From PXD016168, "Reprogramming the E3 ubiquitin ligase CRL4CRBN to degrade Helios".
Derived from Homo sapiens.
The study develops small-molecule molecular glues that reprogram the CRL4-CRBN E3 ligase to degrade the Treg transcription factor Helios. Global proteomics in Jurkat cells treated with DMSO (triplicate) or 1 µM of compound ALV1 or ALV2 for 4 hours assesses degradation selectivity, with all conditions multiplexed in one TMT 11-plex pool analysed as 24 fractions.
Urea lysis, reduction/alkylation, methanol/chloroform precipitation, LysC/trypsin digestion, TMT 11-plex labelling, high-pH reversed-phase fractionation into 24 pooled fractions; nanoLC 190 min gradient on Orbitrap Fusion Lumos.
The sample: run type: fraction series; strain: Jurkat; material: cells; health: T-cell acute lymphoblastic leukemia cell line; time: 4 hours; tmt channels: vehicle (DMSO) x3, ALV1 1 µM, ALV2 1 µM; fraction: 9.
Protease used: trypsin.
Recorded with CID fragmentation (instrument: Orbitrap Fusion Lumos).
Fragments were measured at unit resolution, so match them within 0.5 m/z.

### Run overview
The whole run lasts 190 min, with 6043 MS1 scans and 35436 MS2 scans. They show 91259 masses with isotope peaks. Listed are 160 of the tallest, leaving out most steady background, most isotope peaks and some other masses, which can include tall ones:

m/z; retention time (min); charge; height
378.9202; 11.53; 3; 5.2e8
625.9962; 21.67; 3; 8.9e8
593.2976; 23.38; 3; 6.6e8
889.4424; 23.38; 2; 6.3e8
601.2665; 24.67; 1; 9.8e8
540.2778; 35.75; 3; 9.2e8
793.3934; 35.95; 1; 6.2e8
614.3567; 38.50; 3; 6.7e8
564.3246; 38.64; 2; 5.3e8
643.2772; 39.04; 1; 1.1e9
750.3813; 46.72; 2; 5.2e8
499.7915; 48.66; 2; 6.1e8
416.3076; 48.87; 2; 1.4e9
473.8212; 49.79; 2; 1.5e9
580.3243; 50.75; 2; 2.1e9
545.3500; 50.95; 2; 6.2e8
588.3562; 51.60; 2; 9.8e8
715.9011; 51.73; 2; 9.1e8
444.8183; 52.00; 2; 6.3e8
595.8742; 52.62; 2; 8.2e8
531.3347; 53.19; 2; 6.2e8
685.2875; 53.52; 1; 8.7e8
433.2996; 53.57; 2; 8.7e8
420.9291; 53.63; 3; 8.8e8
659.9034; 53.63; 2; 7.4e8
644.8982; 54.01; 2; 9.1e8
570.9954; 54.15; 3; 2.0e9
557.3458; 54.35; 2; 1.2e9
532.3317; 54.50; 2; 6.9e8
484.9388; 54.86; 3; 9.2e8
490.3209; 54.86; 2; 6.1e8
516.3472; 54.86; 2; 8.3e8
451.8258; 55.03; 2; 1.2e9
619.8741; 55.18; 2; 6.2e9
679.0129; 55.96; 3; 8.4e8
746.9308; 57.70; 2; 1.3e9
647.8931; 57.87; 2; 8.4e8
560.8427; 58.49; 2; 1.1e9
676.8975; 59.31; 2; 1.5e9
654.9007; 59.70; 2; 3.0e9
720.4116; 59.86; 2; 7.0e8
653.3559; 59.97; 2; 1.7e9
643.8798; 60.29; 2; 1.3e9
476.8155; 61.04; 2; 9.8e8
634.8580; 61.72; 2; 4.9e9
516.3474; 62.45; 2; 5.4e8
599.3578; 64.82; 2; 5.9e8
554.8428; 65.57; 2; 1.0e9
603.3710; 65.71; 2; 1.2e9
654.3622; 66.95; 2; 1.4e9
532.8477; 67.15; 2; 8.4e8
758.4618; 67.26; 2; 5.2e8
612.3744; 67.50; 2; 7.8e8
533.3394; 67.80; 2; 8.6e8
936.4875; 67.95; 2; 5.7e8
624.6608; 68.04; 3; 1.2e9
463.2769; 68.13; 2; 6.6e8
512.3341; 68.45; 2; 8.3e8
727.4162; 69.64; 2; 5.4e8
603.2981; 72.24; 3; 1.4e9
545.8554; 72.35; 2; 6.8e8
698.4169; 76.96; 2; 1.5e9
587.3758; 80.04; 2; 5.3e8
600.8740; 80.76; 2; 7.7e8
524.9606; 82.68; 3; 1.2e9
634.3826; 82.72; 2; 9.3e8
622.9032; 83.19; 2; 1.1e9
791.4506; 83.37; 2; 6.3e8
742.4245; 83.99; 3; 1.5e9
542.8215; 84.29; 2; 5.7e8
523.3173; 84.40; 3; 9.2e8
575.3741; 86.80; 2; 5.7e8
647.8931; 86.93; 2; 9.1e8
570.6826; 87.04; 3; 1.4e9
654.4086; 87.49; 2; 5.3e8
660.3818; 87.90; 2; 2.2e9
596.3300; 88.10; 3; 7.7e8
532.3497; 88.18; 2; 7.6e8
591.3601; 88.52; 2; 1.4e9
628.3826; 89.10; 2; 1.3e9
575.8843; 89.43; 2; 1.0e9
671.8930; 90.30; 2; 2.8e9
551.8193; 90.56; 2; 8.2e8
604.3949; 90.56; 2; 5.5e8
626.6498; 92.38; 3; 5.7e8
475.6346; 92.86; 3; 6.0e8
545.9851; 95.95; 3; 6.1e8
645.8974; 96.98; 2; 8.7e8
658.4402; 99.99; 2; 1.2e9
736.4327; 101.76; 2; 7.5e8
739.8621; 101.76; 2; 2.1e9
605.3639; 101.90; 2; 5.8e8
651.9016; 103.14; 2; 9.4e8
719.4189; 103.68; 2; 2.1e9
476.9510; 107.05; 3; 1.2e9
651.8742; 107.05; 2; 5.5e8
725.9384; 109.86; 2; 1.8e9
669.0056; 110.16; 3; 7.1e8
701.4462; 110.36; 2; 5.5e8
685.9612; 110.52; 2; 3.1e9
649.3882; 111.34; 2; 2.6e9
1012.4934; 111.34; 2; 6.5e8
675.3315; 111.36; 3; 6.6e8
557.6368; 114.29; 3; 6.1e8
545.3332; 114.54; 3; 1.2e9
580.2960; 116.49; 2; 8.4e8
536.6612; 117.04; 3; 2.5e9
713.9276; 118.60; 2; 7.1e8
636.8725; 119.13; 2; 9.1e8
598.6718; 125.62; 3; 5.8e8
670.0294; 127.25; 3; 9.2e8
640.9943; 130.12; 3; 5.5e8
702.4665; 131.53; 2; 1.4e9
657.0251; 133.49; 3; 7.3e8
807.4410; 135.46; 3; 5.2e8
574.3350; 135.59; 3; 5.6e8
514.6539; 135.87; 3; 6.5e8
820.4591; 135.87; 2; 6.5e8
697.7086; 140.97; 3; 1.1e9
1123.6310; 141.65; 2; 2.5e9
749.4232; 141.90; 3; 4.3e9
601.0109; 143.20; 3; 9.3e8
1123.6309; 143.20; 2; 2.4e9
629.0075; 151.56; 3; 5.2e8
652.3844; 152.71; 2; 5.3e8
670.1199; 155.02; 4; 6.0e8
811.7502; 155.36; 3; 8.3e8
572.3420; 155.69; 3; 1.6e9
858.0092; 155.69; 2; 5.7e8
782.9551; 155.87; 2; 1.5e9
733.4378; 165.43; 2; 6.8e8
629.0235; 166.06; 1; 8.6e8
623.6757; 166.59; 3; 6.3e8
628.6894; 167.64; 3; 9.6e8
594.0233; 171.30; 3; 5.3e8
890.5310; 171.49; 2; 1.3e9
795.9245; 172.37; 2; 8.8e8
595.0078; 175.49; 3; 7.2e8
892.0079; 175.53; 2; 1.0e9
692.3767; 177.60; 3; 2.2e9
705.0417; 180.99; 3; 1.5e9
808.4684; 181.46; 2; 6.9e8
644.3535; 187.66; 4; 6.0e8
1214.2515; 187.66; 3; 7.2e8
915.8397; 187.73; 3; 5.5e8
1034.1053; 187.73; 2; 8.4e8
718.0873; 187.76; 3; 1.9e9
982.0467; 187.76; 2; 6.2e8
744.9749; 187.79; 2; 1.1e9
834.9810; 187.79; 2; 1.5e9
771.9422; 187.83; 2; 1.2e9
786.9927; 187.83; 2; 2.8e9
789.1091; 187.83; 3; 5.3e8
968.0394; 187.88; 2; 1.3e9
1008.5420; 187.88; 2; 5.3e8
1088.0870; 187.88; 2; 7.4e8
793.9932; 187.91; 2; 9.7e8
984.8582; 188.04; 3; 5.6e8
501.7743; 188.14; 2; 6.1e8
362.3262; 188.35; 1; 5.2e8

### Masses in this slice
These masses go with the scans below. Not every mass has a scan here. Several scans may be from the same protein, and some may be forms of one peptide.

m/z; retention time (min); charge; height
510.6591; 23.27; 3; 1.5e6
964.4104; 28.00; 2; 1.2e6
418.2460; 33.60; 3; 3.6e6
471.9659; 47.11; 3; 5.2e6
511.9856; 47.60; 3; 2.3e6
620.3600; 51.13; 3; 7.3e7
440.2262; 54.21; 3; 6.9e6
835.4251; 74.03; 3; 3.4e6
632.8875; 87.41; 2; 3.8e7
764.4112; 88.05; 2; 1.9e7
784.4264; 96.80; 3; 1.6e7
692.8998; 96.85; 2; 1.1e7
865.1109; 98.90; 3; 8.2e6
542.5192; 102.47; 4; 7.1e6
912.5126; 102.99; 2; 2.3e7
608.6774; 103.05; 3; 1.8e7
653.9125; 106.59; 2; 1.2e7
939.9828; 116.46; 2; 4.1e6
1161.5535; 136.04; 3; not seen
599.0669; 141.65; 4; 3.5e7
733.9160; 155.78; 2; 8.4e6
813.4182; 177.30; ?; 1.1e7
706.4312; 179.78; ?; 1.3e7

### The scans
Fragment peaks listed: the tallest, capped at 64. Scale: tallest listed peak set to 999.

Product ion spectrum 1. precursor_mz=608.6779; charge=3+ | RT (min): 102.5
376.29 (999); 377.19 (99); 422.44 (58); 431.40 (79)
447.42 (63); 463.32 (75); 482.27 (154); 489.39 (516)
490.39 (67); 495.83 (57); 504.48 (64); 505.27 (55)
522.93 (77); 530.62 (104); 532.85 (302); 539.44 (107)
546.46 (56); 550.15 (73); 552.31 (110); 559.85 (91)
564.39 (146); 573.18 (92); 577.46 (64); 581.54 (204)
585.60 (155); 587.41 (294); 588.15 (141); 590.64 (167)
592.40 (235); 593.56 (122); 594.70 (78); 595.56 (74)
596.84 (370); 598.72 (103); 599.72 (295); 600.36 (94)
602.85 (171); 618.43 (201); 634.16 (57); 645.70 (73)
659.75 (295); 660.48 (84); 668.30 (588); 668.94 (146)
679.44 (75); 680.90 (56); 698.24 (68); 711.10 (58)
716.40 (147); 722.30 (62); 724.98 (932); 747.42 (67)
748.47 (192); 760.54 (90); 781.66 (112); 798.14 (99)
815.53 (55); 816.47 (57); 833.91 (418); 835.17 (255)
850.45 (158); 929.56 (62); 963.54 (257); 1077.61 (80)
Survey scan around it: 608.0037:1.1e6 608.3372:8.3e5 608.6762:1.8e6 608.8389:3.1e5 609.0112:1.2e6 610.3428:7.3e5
Candidate sequences:
- [+229.1629]-IYTDQLNEEIK[+229.1629] (99%)
From: GTPase IMAP family member 7 (GIMAP7, Q8NHV1)
Explained peaks: [(376.29, "y1"), (377.19, "y1 13C"), (431.40, "y5(2+)"), (482.27, "b6(2+)"), (489.39, "y2"), (490.39, "y2 13C"), (539.44, "b7(2+)"), (552.31, "y7(2+)"), (600.36, "y3-H2O or y8-H2O(2+)"), (602.85, "precursor-H2O(3+)"), (618.43, "y3"), (668.30, "b9(2+)"), (722.30, "b4"), (724.98, "b10(2+)"), (747.42, "y4"), (850.45, "b5"), (963.54, "b6"), (1077.61, "b7")]

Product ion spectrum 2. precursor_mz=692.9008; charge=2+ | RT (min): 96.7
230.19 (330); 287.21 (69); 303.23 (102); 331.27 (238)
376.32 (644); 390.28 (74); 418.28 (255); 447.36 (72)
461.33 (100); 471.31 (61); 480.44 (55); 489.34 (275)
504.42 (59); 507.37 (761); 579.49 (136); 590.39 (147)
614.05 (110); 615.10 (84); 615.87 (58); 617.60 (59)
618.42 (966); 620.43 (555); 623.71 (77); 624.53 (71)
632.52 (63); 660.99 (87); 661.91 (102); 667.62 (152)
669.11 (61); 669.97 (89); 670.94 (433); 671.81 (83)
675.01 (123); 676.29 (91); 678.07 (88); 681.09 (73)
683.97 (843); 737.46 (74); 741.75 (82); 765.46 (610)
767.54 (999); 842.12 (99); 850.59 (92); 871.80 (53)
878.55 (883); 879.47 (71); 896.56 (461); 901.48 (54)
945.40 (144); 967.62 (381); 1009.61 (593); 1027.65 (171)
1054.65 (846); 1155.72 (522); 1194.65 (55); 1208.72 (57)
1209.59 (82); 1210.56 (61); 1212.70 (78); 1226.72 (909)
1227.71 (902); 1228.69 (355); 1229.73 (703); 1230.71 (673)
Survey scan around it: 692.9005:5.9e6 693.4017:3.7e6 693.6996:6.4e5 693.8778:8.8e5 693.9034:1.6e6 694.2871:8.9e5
Candidate sequences:
- [+229.1629]-TSAEFLMK[+229.1629] (99%)
From: SHC SH2 domain-binding protein 1 (SHCBP1, Q8NEM2)
Explained peaks: [(303.23, "a1"), (331.27, "b1"), (376.32, "y1"), (390.28, "a2"), (418.28, "b2"), (461.33, "a3"), (471.31, "b3-H2O"), (489.34, "b3"), (507.37, "y2"), (590.39, "a4"), (618.42, "b4"), (620.43, "y3"), (683.97, "precursor-H2O(2+)"), (737.46, "a5"), (765.46, "b5"), (767.54, "y4"), (850.59, "a6"), (878.55, "b6"), (896.56, "y5"), (967.62, "y6"), (1009.61, "b7"), (1054.65, "y7")]

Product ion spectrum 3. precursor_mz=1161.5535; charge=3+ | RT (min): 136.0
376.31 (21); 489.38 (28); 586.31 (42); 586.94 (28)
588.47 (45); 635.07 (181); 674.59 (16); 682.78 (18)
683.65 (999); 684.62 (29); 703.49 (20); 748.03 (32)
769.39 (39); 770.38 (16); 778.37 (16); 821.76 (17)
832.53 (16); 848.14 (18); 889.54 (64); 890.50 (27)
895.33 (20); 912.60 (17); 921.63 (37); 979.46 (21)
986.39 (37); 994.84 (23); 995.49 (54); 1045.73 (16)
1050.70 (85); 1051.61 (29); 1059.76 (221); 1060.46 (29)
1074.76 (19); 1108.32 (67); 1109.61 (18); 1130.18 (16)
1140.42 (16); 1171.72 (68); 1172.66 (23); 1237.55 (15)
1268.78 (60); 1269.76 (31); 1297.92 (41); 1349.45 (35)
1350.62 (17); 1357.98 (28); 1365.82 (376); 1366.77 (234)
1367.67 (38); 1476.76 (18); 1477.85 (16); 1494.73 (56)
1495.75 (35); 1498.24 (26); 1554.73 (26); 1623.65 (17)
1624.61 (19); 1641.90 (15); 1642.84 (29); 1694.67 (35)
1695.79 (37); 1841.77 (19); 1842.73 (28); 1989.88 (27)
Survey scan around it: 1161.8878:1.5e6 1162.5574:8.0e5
Candidate sequences:
- TAHNDTEPIEEEQEAFFEPPPGQGEDVLK[+229.1629] (99%)
From: Zinc finger protein 143 (ZNF143, P52747)
Explained peaks: [(376.31, "y1"), (489.38, "y2"), (586.31, "y9(2+)"), (588.47, "y3"), (635.07, "y10(2+)"), (683.65, "y11(2+) or b12(2+)"), (703.49, "y4"), (769.39, "b7"), (770.38, "b7 13C"), (832.53, "y5"), (889.54, "y6"), (890.50, "y6 13C"), (895.33, "y14(2+)"), (979.46, "b9"), (1050.70, "b18-H2O(2+) or y17-NH3(2+)"), (1059.76, "b18(2+)"), (1108.32, "b19(2+)"), (1171.72, "y9"), (1172.66, "y9 13C"), (1237.55, "b11"), (1268.78, "y10"), (1269.76, "y10 13C"), (1297.92, "b23(2+)"), (1357.98, "y22(2+)"), (1365.82, "y11"), (1366.77, "y11 13C"), (1494.73, "b13"), (1495.75, "b13 13C"), (1623.65, "b14"), (1624.61, "b14 13C"), (1641.90, "y13"), (1694.67, "b15"), (1695.79, "b15 13C"), (1841.77, "b16")]

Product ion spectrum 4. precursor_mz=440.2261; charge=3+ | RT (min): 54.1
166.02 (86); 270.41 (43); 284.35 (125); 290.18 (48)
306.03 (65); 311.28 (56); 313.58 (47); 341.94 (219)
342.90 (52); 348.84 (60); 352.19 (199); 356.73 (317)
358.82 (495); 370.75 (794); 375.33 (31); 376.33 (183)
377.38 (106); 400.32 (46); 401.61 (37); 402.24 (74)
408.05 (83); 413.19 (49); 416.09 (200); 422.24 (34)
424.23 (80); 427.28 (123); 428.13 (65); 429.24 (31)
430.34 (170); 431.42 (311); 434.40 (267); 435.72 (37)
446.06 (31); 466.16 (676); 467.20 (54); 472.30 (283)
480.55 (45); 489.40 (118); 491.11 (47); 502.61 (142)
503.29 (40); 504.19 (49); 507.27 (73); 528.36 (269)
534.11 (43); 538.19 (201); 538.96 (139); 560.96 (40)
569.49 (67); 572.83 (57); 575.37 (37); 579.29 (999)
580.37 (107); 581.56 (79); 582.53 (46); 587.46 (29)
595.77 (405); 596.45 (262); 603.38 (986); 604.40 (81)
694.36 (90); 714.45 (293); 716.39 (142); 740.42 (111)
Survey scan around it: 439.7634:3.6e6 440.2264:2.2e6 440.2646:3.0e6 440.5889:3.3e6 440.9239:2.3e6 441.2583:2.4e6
Candidate sequences:
- [+229.1629]-ELMHLC[+57.0215]MR (99%)
From: Phosphatidylinositol 4,5-bisphosphate 3-kinase catalytic subunit delta isoform (PIK3CD, O00329)
Explained peaks: [(290.18, "y4(2+)"), (358.82, "y5(2+)"), (370.75, "b4(2+)"), (424.23, "y6(2+)"), (427.28, "b5(2+)"), (434.40, "precursor-H2O(3+)"), (466.16, "y3"), (467.20, "y3 13C"), (472.30, "b2"), (507.27, "b6(2+)"), (572.83, "b7(2+)"), (575.37, "a3"), (579.29, "y4"), (580.37, "y4 13C"), (603.38, "b3"), (604.40, "b3 13C"), (716.39, "y5"), (740.42, "b4")]

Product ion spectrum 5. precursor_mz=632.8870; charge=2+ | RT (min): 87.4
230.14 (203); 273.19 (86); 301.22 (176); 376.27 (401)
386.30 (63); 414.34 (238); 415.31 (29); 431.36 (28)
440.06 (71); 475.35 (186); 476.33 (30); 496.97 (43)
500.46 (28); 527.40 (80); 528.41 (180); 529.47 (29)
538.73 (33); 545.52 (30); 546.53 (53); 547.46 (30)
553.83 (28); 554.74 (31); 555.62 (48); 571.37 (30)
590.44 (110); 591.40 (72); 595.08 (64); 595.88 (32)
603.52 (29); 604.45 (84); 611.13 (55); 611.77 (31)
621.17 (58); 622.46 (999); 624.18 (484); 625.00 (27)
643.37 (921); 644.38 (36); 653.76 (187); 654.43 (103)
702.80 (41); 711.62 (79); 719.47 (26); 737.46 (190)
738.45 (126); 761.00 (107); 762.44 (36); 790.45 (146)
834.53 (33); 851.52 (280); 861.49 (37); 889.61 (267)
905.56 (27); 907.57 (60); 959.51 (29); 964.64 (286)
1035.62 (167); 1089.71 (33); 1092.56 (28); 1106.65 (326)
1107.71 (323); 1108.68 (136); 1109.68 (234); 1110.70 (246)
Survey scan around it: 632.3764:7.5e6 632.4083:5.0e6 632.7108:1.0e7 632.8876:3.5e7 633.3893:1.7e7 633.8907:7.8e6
Candidate sequences:
- [+229.1629]-ALNDFVK[+229.1629] (99%)
From: Phosphatidylinositol 4,5-bisphosphate 3-kinase catalytic subunit delta isoform (PIK3CD, O00329)
Explained peaks: [(273.19, "a1"), (301.22, "b1"), (376.27, "y1"), (386.30, "a2"), (414.34, "b2"), (415.31, "b2 13C"), (475.35, "y2"), (476.33, "y2 13C"), (500.46, "a3"), (528.41, "b3"), (529.47, "b3 13C"), (604.45, "y3-H2O"), (622.46, "y3"), (624.18, "precursor-H2O(2+)"), (643.37, "b4"), (644.38, "b4 13C"), (719.47, "y4-H2O"), (737.46, "y4"), (762.44, "a5"), (790.45, "b5"), (834.53, "y5-NH3"), (851.52, "y5"), (861.49, "a6"), (889.61, "b6"), (964.64, "y6")]

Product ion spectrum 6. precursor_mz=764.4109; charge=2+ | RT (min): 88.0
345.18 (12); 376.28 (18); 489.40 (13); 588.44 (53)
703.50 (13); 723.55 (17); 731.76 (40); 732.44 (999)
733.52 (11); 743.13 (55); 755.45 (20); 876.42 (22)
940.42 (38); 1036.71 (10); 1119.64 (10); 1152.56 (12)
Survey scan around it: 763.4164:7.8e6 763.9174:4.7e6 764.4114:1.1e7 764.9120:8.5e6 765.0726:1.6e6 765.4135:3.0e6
Candidate sequences:
- [+229.1629]-DM[+15.9949]FGEDVLK[+229.1629] (90%)
From: GTPase IMAP family member 1 (GIMAP1, Q8WWP7)
Explained peaks: [(345.18, "b1"), (376.28, "y1"), (489.40, "y2"), (588.44, "y3"), (940.42, "b6"), (1152.56, "b8")]

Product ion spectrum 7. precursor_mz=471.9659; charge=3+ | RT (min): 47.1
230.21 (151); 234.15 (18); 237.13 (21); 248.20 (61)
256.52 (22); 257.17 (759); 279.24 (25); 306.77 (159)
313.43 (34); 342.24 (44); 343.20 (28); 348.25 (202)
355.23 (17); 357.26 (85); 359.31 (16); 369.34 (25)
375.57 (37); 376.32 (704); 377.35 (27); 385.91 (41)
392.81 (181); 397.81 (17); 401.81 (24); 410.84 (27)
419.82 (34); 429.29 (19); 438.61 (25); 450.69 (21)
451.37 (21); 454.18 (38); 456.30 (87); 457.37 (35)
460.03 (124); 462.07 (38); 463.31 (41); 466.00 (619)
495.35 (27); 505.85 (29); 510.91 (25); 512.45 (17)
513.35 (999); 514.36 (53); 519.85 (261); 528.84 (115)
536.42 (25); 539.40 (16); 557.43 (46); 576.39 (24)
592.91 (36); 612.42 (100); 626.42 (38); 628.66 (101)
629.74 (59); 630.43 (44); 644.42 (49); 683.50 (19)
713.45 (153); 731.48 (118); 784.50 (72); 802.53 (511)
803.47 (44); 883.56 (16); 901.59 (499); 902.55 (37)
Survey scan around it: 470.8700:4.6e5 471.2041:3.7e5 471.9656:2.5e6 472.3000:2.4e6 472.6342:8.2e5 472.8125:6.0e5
Candidate sequences:
- [+229.1629]-LLTSSAVHK[+229.1629] (99%)
From: Ubiquitin carboxyl-terminal hydrolase 24 (USP24, Q9UPU5)
Explained peaks: [(257.17, "y2(2+)"), (306.77, "y3(2+)"), (342.24, "y4(2+)"), (357.26, "b5-H2O(2+)"), (376.32, "y1"), (377.35, "y1 13C"), (385.91, "y5(2+)"), (392.81, "b6-H2O(2+)"), (401.81, "b6(2+)"), (451.37, "b7(2+)"), (456.30, "b2"), (457.37, "b2 13C"), (466.00, "precursor-H2O(3+)"), (495.35, "y2-H2O"), (513.35, "y2"), (514.36, "y2 13C"), (519.85, "b8(2+)"), (536.42, "y8(2+)"), (557.43, "b3"), (612.42, "y3"), (626.42, "b4-H2O"), (644.42, "b4"), (683.50, "y4"), (713.45, "b5-H2O"), (731.48, "b5"), (784.50, "b6-H2O"), (802.53, "b6"), (803.47, "b6 13C"), (901.59, "b7"), (902.55, "b7 13C")]

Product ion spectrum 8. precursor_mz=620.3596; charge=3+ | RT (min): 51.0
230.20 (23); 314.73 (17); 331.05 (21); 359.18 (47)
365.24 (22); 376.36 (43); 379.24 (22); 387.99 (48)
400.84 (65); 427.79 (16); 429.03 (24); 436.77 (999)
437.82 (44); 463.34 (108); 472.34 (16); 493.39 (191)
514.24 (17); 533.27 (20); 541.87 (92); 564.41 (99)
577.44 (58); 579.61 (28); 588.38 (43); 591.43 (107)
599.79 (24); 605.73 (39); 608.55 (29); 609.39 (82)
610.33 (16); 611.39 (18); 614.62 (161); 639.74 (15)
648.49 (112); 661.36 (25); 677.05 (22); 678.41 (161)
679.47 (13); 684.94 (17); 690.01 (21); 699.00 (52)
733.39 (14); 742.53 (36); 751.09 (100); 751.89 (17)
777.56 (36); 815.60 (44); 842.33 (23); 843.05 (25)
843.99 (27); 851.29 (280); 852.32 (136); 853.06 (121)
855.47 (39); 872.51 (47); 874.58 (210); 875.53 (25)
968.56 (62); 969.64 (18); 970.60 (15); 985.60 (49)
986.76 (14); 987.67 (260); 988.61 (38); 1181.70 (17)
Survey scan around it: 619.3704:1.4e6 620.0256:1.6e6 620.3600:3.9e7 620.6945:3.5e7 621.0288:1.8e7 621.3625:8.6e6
Candidate sequences:
- [+229.1629]-EIREDLPVNTSK[+229.1629] (99%)
From: Protein LYRIC (MTDH, Q86UE4)
Explained peaks: [(359.18, "b1"), (376.36, "y1"), (379.24, "b4(2+)"), (436.77, "b5(2+)"), (463.34, "y2"), (472.34, "b2"), (493.39, "b6(2+)"), (541.87, "b7(2+)"), (564.41, "y3"), (591.43, "b8(2+)"), (614.62, "precursor-H2O(3+)"), (648.49, "b9(2+)"), (661.36, "y4-NH3"), (678.41, "y4"), (679.47, "y4 13C"), (690.01, "b10-H2O(2+)"), (699.00, "b10(2+)"), (751.09, "y11(2+)"), (777.56, "y5"), (855.47, "b5-NH3"), (872.51, "b5"), (874.58, "y6"), (875.53, "y6 13C"), (968.56, "b6-NH3"), (985.60, "b6"), (986.76, "b6 13C"), (987.67, "y7"), (988.61, "y7 13C"), (1181.70, "b8")]

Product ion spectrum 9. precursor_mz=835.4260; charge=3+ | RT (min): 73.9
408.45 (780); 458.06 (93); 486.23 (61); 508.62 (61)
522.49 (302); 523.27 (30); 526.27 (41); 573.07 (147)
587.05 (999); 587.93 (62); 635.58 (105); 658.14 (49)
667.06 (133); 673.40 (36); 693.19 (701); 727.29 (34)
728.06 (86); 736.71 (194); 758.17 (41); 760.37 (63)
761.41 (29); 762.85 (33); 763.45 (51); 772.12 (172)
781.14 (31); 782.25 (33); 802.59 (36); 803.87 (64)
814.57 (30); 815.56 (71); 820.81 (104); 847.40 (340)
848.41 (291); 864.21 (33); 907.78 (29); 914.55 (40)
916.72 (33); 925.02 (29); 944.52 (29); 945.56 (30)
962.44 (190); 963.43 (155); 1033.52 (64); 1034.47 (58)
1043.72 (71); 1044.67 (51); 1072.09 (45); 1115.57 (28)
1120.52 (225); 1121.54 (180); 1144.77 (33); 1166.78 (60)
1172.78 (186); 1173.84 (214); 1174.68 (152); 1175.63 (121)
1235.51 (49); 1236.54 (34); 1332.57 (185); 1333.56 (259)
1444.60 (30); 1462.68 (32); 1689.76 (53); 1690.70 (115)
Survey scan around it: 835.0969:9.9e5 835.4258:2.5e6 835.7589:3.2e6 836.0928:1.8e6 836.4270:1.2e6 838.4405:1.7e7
Candidate sequences:
- [+229.1629]-K[+229.1629]LDVEEPDSAN[+0.9840]SSFYSTR (95%)
From: Nuclear mitotic apparatus protein 1 (NUMA1, Q14980)
Explained peaks: [(408.45, "b3(2+)"), (458.06, "b4(2+)"), (522.49, "b5(2+)"), (526.27, "y4"), (587.05, "b6(2+)"), (635.58, "b7(2+)"), (667.06, "y12(2+)"), (673.40, "y5"), (693.19, "b8(2+)"), (736.71, "b9(2+)"), (760.37, "y6"), (761.41, "y6 13C"), (772.12, "b10(2+)"), (815.56, "b3"), (820.81, "b11-H2O(2+) or b11-NH3(2+)"), (847.40, "y7"), (914.55, "b4"), (916.72, "b13(2+)"), (944.52, "y8-H2O"), (962.44, "y8"), (1033.52, "y9"), (1043.72, "b5"), (1044.67, "b5 13C"), (1120.52, "y10"), (1121.54, "y10 13C"), (1172.78, "b6"), (1235.51, "y11"), (1236.54, "y11 13C"), (1332.57, "y12"), (1444.60, "y13-NH3"), (1689.76, "y15")]

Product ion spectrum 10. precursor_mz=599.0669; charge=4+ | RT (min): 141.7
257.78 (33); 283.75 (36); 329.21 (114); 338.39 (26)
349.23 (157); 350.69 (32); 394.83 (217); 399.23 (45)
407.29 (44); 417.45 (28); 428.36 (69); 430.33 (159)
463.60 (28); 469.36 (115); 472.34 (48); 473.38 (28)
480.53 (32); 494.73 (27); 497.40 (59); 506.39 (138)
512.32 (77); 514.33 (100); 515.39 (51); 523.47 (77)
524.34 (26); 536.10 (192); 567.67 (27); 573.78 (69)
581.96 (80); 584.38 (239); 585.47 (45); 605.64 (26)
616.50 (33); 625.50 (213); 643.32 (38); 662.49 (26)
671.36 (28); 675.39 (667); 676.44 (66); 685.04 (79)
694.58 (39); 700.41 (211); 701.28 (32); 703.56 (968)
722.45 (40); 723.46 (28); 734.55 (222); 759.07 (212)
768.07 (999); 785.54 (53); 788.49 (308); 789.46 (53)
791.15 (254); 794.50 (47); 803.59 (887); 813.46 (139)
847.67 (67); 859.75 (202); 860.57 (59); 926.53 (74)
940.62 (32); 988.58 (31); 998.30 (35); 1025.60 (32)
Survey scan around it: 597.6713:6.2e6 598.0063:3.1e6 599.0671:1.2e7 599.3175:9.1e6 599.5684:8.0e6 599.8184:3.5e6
Candidate sequences:
- [+229.1629]-VVSC[+57.0215]LAEGVSHVIIGEDHSR (99%)
From: DNA ligase 4 (LIG4, P49917)
Explained peaks: [(329.21, "b1"), (394.83, "b5(2+)"), (399.23, "y3"), (407.29, "y7(2+)"), (428.36, "b2"), (430.33, "b6(2+)"), (469.36, "y13(3+)"), (514.33, "y4"), (536.10, "y15(3+)"), (581.96, "y10(2+)"), (625.50, "y11(2+)"), (643.32, "y5"), (675.39, "b4"), (676.44, "b4 13C"), (685.04, "b11(2+)"), (700.41, "y6"), (701.28, "y6 13C"), (703.56, "y13(2+)"), (734.55, "b12(2+)"), (759.07, "y14-H2O(2+)"), (768.07, "y14(2+)"), (788.49, "b5"), (789.46, "b5 13C"), (791.15, "b13(2+)"), (803.59, "y15(2+)"), (813.46, "y7"), (847.67, "b14(2+)"), (859.75, "b6 or y16(2+)"), (926.53, "y8"), (988.58, "b7"), (1025.60, "y9")]

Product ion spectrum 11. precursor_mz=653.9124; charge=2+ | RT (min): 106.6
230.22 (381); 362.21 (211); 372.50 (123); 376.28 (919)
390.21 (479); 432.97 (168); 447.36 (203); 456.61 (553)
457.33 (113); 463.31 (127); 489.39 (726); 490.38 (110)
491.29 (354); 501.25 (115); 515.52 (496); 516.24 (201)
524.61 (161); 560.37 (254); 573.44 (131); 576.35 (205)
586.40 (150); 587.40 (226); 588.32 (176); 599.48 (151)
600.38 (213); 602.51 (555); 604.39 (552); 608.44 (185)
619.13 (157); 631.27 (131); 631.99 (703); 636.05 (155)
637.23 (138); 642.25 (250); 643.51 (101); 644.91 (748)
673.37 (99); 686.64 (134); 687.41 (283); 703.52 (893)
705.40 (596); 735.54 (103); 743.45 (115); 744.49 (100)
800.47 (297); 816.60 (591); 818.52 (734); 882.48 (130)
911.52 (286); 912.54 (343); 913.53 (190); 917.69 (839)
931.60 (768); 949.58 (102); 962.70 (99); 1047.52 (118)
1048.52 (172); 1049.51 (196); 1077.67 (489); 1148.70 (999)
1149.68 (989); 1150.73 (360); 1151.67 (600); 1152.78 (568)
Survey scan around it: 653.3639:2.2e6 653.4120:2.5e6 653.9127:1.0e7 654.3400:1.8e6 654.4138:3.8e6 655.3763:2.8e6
Candidate sequences:
- [+229.1629]-C[+57.0215]TLTLLK[+229.1629] (99%)
From: Protein virilizer homolog (VIRMA, Q69YN4)
Explained peaks: [(362.21, "a1"), (376.28, "y1"), (390.21, "b1"), (463.31, "a2"), (489.39, "y2"), (490.38, "y2 13C"), (491.29, "b2"), (576.35, "a3"), (586.40, "b3-H2O"), (602.51, "y3"), (604.39, "b3"), (644.91, "precursor-H2O(2+)"), (687.41, "b4-H2O"), (703.52, "y4"), (705.40, "b4"), (800.47, "b5-H2O"), (816.60, "y5"), (818.52, "b5"), (917.69, "y6"), (931.60, "b6")]

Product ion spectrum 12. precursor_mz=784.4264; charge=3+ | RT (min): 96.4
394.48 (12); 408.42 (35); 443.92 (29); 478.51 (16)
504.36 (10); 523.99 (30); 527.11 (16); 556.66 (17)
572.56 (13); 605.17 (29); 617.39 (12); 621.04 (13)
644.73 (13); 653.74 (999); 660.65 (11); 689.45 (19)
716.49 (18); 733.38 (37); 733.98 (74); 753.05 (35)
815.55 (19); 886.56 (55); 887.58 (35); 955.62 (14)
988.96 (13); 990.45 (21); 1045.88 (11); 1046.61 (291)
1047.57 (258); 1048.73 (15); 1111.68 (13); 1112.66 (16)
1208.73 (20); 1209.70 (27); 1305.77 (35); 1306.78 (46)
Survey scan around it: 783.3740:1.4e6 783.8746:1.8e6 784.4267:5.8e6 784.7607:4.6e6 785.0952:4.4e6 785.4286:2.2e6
Candidate sequences:
- [+229.1629]-VLC[+57.0215]NVAC[+57.0215]PPPPVEGQQK[+229.1629] (99%)
From: Protein virilizer homolog (VIRMA, Q69YN4)
Explained peaks: [(408.42, "b5(2+)"), (443.92, "b6(2+)"), (523.99, "b7(2+)"), (605.17, "y9(2+)"), (653.74, "y10(2+)"), (716.49, "b4"), (733.38, "y11(2+)"), (815.55, "b5"), (886.56, "b6"), (887.58, "b6 13C"), (1046.61, "b7"), (1111.68, "y8"), (1208.73, "y9"), (1305.77, "y10")]

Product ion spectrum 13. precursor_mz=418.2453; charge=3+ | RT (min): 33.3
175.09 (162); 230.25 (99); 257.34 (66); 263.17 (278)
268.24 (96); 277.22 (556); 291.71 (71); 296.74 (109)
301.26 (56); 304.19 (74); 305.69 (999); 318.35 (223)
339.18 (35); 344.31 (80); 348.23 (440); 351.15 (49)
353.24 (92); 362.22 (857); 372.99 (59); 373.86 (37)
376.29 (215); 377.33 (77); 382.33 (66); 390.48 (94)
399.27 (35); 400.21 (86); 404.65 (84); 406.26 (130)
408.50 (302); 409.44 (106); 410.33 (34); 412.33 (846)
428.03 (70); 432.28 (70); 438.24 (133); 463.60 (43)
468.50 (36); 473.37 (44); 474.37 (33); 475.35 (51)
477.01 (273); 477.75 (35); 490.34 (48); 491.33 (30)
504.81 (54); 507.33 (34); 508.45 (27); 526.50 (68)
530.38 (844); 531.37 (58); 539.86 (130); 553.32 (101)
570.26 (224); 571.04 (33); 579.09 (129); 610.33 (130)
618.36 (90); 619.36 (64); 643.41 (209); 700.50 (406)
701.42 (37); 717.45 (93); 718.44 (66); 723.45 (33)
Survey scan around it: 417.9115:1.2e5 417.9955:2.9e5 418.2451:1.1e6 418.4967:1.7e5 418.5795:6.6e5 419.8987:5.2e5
Candidate sequences:
- [+229.1629]-ADHGLLLER (99%)
From: Insulin gene enhancer protein ISL-2 (ISL2, Q96A47)
Explained peaks: [(175.09, "y1"), (277.22, "b3(2+)"), (296.74, "b4-H2O(2+)"), (301.26, "b1"), (304.19, "y2"), (305.69, "b4(2+)"), (318.35, "y8(3+)"), (353.24, "b5-H2O(2+)"), (362.22, "b5(2+)"), (400.21, "y3-NH3"), (412.33, "precursor-H2O(3+)"), (475.35, "b7(2+)"), (477.01, "y8(2+)"), (530.38, "y4"), (531.37, "y4 13C"), (539.86, "b8(2+)"), (553.32, "b3"), (610.33, "b4"), (643.41, "y5"), (700.50, "y6"), (701.42, "y6 13C"), (723.45, "b5")]

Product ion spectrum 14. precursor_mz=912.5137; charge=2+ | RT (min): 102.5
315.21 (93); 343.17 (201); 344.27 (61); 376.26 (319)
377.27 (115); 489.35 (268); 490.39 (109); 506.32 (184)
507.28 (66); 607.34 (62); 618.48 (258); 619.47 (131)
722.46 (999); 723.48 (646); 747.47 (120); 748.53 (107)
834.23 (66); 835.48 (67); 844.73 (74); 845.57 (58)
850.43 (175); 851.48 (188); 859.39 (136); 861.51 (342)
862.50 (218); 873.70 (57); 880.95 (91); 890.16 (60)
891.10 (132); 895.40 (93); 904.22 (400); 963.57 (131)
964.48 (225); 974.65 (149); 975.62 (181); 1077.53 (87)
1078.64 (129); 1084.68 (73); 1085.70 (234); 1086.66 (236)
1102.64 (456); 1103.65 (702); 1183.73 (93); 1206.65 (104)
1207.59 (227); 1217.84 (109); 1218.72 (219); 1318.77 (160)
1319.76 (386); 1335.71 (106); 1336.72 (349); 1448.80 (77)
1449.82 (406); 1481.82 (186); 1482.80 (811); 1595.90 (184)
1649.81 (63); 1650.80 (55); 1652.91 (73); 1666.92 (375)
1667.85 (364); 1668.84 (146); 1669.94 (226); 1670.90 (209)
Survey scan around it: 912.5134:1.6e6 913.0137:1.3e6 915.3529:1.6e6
Same neutral mass as scan 1, in a different charge state and at about the same time. Recurring here: that scan's b4, b5, b6, b7, y1, y2, y3 and y4.
Candidate sequences:
- [+229.1629]-IYTDQLNEEIK[+229.1629] (99%)
From: GTPase IMAP family member 7 (GIMAP7, Q8NHV1)
Explained peaks: [(315.21, "a1"), (343.17, "b1"), (376.26, "y1"), (377.27, "y1 13C"), (489.35, "y2"), (490.39, "y2 13C"), (506.32, "b2"), (507.28, "b2 13C"), (607.34, "b3"), (618.48, "y3"), (619.47, "y3 13C"), (722.46, "b4"), (747.47, "y4"), (850.43, "b5"), (861.51, "y5"), (862.50, "y5 13C"), (963.57, "b6"), (974.65, "y6"), (1077.53, "b7"), (1084.68, "y7-H2O"), (1085.70, "y7-NH3"), (1102.64, "y7"), (1206.65, "b8"), (1217.84, "y8"), (1318.77, "y9"), (1335.71, "b9"), (1448.80, "b10"), (1481.82, "y10")]

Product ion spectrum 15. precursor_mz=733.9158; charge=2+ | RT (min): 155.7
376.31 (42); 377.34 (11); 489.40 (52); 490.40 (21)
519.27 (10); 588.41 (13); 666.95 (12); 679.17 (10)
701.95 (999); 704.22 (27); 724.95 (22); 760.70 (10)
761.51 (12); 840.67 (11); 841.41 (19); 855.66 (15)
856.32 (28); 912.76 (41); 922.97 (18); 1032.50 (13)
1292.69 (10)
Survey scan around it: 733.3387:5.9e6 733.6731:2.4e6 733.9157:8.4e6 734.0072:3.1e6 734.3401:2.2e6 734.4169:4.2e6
Candidate sequences:
- [+229.1629]-EM[+15.9949]LSVGLGFLR (90%)
From: Protein LYRIC (MTDH, Q86UE4)
Explained peaks: [(724.95, "precursor-H2O(2+)"), (1032.50, "b8"), (1292.69, "b10")]

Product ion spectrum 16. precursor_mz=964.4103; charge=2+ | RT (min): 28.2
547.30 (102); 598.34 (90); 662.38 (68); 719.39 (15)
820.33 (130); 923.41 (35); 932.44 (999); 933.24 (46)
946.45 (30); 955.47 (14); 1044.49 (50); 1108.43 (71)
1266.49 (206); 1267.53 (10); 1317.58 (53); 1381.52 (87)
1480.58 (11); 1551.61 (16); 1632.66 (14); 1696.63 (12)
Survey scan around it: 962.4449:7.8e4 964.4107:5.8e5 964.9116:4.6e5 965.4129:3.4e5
Candidate sequences:
- [+229.1629]-M[+15.9949]AVDGGC[+57.0215]GDTGDWEGR (99%)
From: NEDD8-activating enzyme E1 catalytic subunit (UBA3, Q8TBC4)
Explained peaks: [(547.30, "y4 or b3"), (820.33, "y7"), (1108.43, "b9"), (1266.49, "y12 or b11"), (1381.52, "y13 or b12"), (1480.58, "y14"), (1551.61, "y15"), (1696.63, "b14")]

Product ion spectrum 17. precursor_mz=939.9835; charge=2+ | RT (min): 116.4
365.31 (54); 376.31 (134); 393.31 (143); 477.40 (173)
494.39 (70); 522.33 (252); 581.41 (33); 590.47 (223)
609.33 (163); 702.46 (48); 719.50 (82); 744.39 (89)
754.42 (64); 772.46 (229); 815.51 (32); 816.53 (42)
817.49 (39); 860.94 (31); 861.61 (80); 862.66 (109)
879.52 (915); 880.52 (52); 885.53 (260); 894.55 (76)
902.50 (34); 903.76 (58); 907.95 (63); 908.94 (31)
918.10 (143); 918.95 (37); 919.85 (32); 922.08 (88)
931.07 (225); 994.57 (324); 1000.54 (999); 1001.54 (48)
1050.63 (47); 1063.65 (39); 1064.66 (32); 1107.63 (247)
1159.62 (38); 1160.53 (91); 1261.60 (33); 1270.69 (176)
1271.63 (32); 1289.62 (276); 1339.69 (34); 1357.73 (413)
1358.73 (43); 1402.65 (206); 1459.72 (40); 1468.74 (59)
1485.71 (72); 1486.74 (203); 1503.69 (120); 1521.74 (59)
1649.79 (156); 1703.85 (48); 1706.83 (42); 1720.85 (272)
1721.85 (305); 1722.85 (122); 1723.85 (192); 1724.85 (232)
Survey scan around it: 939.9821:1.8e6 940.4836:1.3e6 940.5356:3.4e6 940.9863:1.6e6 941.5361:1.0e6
Candidate sequences:
- [+229.1629]-YESYLDC[+57.0215]ELTK[+229.1629] (99%)
From: Phosphatidylinositol 4,5-bisphosphate 3-kinase catalytic subunit delta isoform (PIK3CD, O00329)
Explained peaks: [(365.31, "a1"), (376.31, "y1"), (393.31, "b1"), (477.40, "y2"), (494.39, "a2"), (522.33, "b2"), (581.41, "a3"), (590.47, "y3"), (609.33, "b3"), (702.46, "y4-NH3"), (719.50, "y4"), (744.39, "a4"), (754.42, "b4-H2O"), (772.46, "b4"), (861.61, "y5-H2O"), (879.52, "y5"), (880.52, "y5 13C"), (885.53, "b5"), (931.07, "precursor-H2O(2+)"), (994.57, "y6"), (1000.54, "b6"), (1001.54, "b6 13C"), (1107.63, "y7"), (1160.53, "b7"), (1261.60, "a8"), (1270.69, "y8"), (1289.62, "b8"), (1339.69, "y9-H2O"), (1357.73, "y9"), (1358.73, "y9 13C"), (1402.65, "b9"), (1468.74, "y10-H2O"), (1485.71, "b10-H2O"), (1486.74, "y10"), (1503.69, "b10")]

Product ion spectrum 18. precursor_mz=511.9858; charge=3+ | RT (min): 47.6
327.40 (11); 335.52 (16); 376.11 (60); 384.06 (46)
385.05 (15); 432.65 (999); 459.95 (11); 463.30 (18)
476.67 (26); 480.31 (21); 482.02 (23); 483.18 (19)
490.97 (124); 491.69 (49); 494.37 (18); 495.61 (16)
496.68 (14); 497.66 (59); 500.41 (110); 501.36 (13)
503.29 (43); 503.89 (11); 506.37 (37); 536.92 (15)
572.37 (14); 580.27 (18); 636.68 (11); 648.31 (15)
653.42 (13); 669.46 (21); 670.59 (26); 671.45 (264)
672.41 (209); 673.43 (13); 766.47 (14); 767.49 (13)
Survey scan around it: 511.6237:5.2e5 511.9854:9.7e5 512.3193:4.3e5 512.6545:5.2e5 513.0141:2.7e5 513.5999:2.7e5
Candidate sequences:
- [+229.1629]-AAPTTPPPPVK[+229.1629] (99%)
From: NCK-interacting protein with SH3 domain (NCKIPSD, Q9NZQ3)
Explained peaks: [(384.06, "y5(2+)"), (432.65, "y6(2+)"), (482.02, "b8(2+)"), (669.46, "y4"), (671.45, "b5")]

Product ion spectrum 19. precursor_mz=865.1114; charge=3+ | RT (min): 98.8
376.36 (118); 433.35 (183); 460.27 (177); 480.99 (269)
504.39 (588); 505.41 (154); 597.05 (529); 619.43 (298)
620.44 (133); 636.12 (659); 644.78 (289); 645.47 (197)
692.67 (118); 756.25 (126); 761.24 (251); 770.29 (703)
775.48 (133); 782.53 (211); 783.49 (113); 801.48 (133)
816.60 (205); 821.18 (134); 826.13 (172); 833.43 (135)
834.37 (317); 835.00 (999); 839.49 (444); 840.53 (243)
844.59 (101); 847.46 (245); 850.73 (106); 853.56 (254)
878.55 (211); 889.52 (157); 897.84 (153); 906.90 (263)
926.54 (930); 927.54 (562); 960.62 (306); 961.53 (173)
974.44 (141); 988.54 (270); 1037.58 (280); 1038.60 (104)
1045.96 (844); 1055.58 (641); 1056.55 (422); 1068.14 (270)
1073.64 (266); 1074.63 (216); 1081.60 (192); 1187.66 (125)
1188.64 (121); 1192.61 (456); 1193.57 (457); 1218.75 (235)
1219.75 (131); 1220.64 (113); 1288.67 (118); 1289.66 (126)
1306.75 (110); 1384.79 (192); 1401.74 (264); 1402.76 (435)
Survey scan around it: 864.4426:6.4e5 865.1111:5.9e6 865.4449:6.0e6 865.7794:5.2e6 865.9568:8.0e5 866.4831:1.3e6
Candidate sequences:
- [+229.1629]-DDTTLNALNTLHESGYDAGK[+229.1629] (99%)
From: Arginine-glutamic acid dipeptide repeats protein (RERE, Q9P2R6)
Explained peaks: [(376.36, "y1"), (433.35, "y2"), (460.27, "b2"), (504.39, "y3"), (505.41, "y3 13C"), (597.05, "y9(2+)"), (619.43, "y4"), (620.44, "y4 13C"), (636.12, "b10-H2O(2+)"), (692.67, "b11-H2O(2+)"), (761.24, "y12(2+) or b12-H2O(2+)"), (770.29, "b12(2+)"), (775.48, "b5"), (782.53, "y5"), (783.49, "y5 13C"), (834.37, "b13(2+)"), (839.49, "y6"), (840.53, "y6 13C"), (889.52, "b6"), (926.54, "y7"), (927.54, "y7 13C"), (960.62, "b7"), (961.53, "b7 13C"), (1037.58, "y8-H2O"), (1038.60, "y8-H2O 13C"), (1045.96, "b17(2+)"), (1055.58, "y8"), (1056.55, "y8 13C"), (1073.64, "b8"), (1074.63, "b8 13C"), (1187.66, "b9"), (1192.61, "y9"), (1288.67, "b10"), (1401.74, "b11")]

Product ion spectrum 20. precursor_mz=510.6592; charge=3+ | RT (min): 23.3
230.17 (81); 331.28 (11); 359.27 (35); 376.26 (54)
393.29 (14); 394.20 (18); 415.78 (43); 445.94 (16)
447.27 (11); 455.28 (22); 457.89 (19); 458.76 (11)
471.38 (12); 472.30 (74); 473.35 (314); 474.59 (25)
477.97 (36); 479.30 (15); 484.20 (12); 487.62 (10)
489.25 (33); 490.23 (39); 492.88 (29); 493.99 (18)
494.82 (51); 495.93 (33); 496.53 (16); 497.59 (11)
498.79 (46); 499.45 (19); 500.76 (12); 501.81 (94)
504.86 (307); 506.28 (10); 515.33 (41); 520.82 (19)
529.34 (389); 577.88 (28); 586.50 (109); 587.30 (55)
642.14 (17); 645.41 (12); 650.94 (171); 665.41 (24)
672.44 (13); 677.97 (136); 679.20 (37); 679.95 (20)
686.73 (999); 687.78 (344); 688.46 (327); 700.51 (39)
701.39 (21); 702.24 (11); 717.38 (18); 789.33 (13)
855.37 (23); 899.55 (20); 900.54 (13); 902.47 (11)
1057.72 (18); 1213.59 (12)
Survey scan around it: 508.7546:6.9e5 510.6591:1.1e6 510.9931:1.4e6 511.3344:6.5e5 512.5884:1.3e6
Candidate sequences:
- [+229.1629]-ENNLK[+229.1629]PK[+229.1629] (99%)
From: Nucleolar protein 8 (NOL8, Q76FK4)
Explained peaks: [(359.27, "b1"), (376.26, "y1"), (415.78, "y3(2+)"), (472.30, "y4(2+)"), (473.35, "y2"), (504.86, "precursor-H2O(3+)"), (529.34, "b5(2+) or y5(2+)"), (586.50, "y6(2+)"), (700.51, "b4"), (701.39, "b4 13C")]

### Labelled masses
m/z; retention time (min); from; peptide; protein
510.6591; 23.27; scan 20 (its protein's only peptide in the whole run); [+229.1629]-ENNLK[+229.1629]PK[+229.1629]; NOL8 (rests on one peptide)
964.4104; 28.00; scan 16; [+229.1629]-M[+15.9949]AVDGGC[+57.0215]GDTGDWEGR; UBA3
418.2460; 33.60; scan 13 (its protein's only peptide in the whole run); [+229.1629]-ADHGLLLER; ISL2 (rests on one peptide)
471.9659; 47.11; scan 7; [+229.1629]-LLTSSAVHK[+229.1629]; USP24
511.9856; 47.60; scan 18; [+229.1629]-AAPTTPPPPVK[+229.1629]; NCKIPSD
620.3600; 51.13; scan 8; [+229.1629]-EIREDLPVNTSK[+229.1629]; MTDH
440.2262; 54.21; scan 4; [+229.1629]-ELMHLC[+57.0215]MR; PIK3CD
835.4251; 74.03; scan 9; [+229.1629]-K[+229.1629]LDVEEPDSAN[+0.9840]SSFYSTR; NUMA1
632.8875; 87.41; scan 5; [+229.1629]-ALNDFVK[+229.1629]; PIK3CD
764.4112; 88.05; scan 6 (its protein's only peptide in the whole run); [+229.1629]-DM[+15.9949]FGEDVLK[+229.1629]; GIMAP1 (rests on one peptide)
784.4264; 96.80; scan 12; [+229.1629]-VLC[+57.0215]NVAC[+57.0215]PPPPVEGQQK[+229.1629]; VIRMA
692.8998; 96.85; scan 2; [+229.1629]-TSAEFLMK[+229.1629]; SHCBP1
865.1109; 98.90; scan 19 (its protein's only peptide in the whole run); [+229.1629]-DDTTLNALNTLHESGYDAGK[+229.1629]; RERE (rests on one peptide)
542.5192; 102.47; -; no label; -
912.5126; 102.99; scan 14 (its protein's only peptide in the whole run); [+229.1629]-IYTDQLNEEIK[+229.1629]; GIMAP7 (rests on one peptide)
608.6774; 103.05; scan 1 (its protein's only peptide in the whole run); [+229.1629]-IYTDQLNEEIK[+229.1629]; GIMAP7 (rests on one peptide)
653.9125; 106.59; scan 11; [+229.1629]-C[+57.0215]TLTLLK[+229.1629]; VIRMA
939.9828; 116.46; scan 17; [+229.1629]-YESYLDC[+57.0215]ELTK[+229.1629]; PIK3CD
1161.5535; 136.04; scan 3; TAHNDTEPIEEEQEAFFEPPPGQGEDVLK[+229.1629]; ZNF143
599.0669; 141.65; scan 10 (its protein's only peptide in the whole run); [+229.1629]-VVSC[+57.0215]LAEGVSHVIIGEDHSR; LIG4 (rests on one peptide)
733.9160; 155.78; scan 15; [+229.1629]-EM[+15.9949]LSVGLGFLR; MTDH
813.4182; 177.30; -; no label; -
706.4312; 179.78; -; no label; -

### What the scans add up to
- Scans 4, 5 and 17: 3 peptides of Phosphatidylinositol 4,5-bisphosphate 3-kinase catalytic subunit delta isoform (PIK3CD, O00329). These scans cover residues 621-631, 694-700 and 713-720 of its 1044 residues.
- Scans 8 and 15: 2 peptides of Protein LYRIC (MTDH, Q86UE4). These scans cover residues 23-33 and 468-479 of its 582 residues.
- Scans 11 and 12: 2 peptides of Protein virilizer homolog (VIRMA, Q69YN4). These scans cover residues 936-952 and 1008-1014 of its 1812 residues.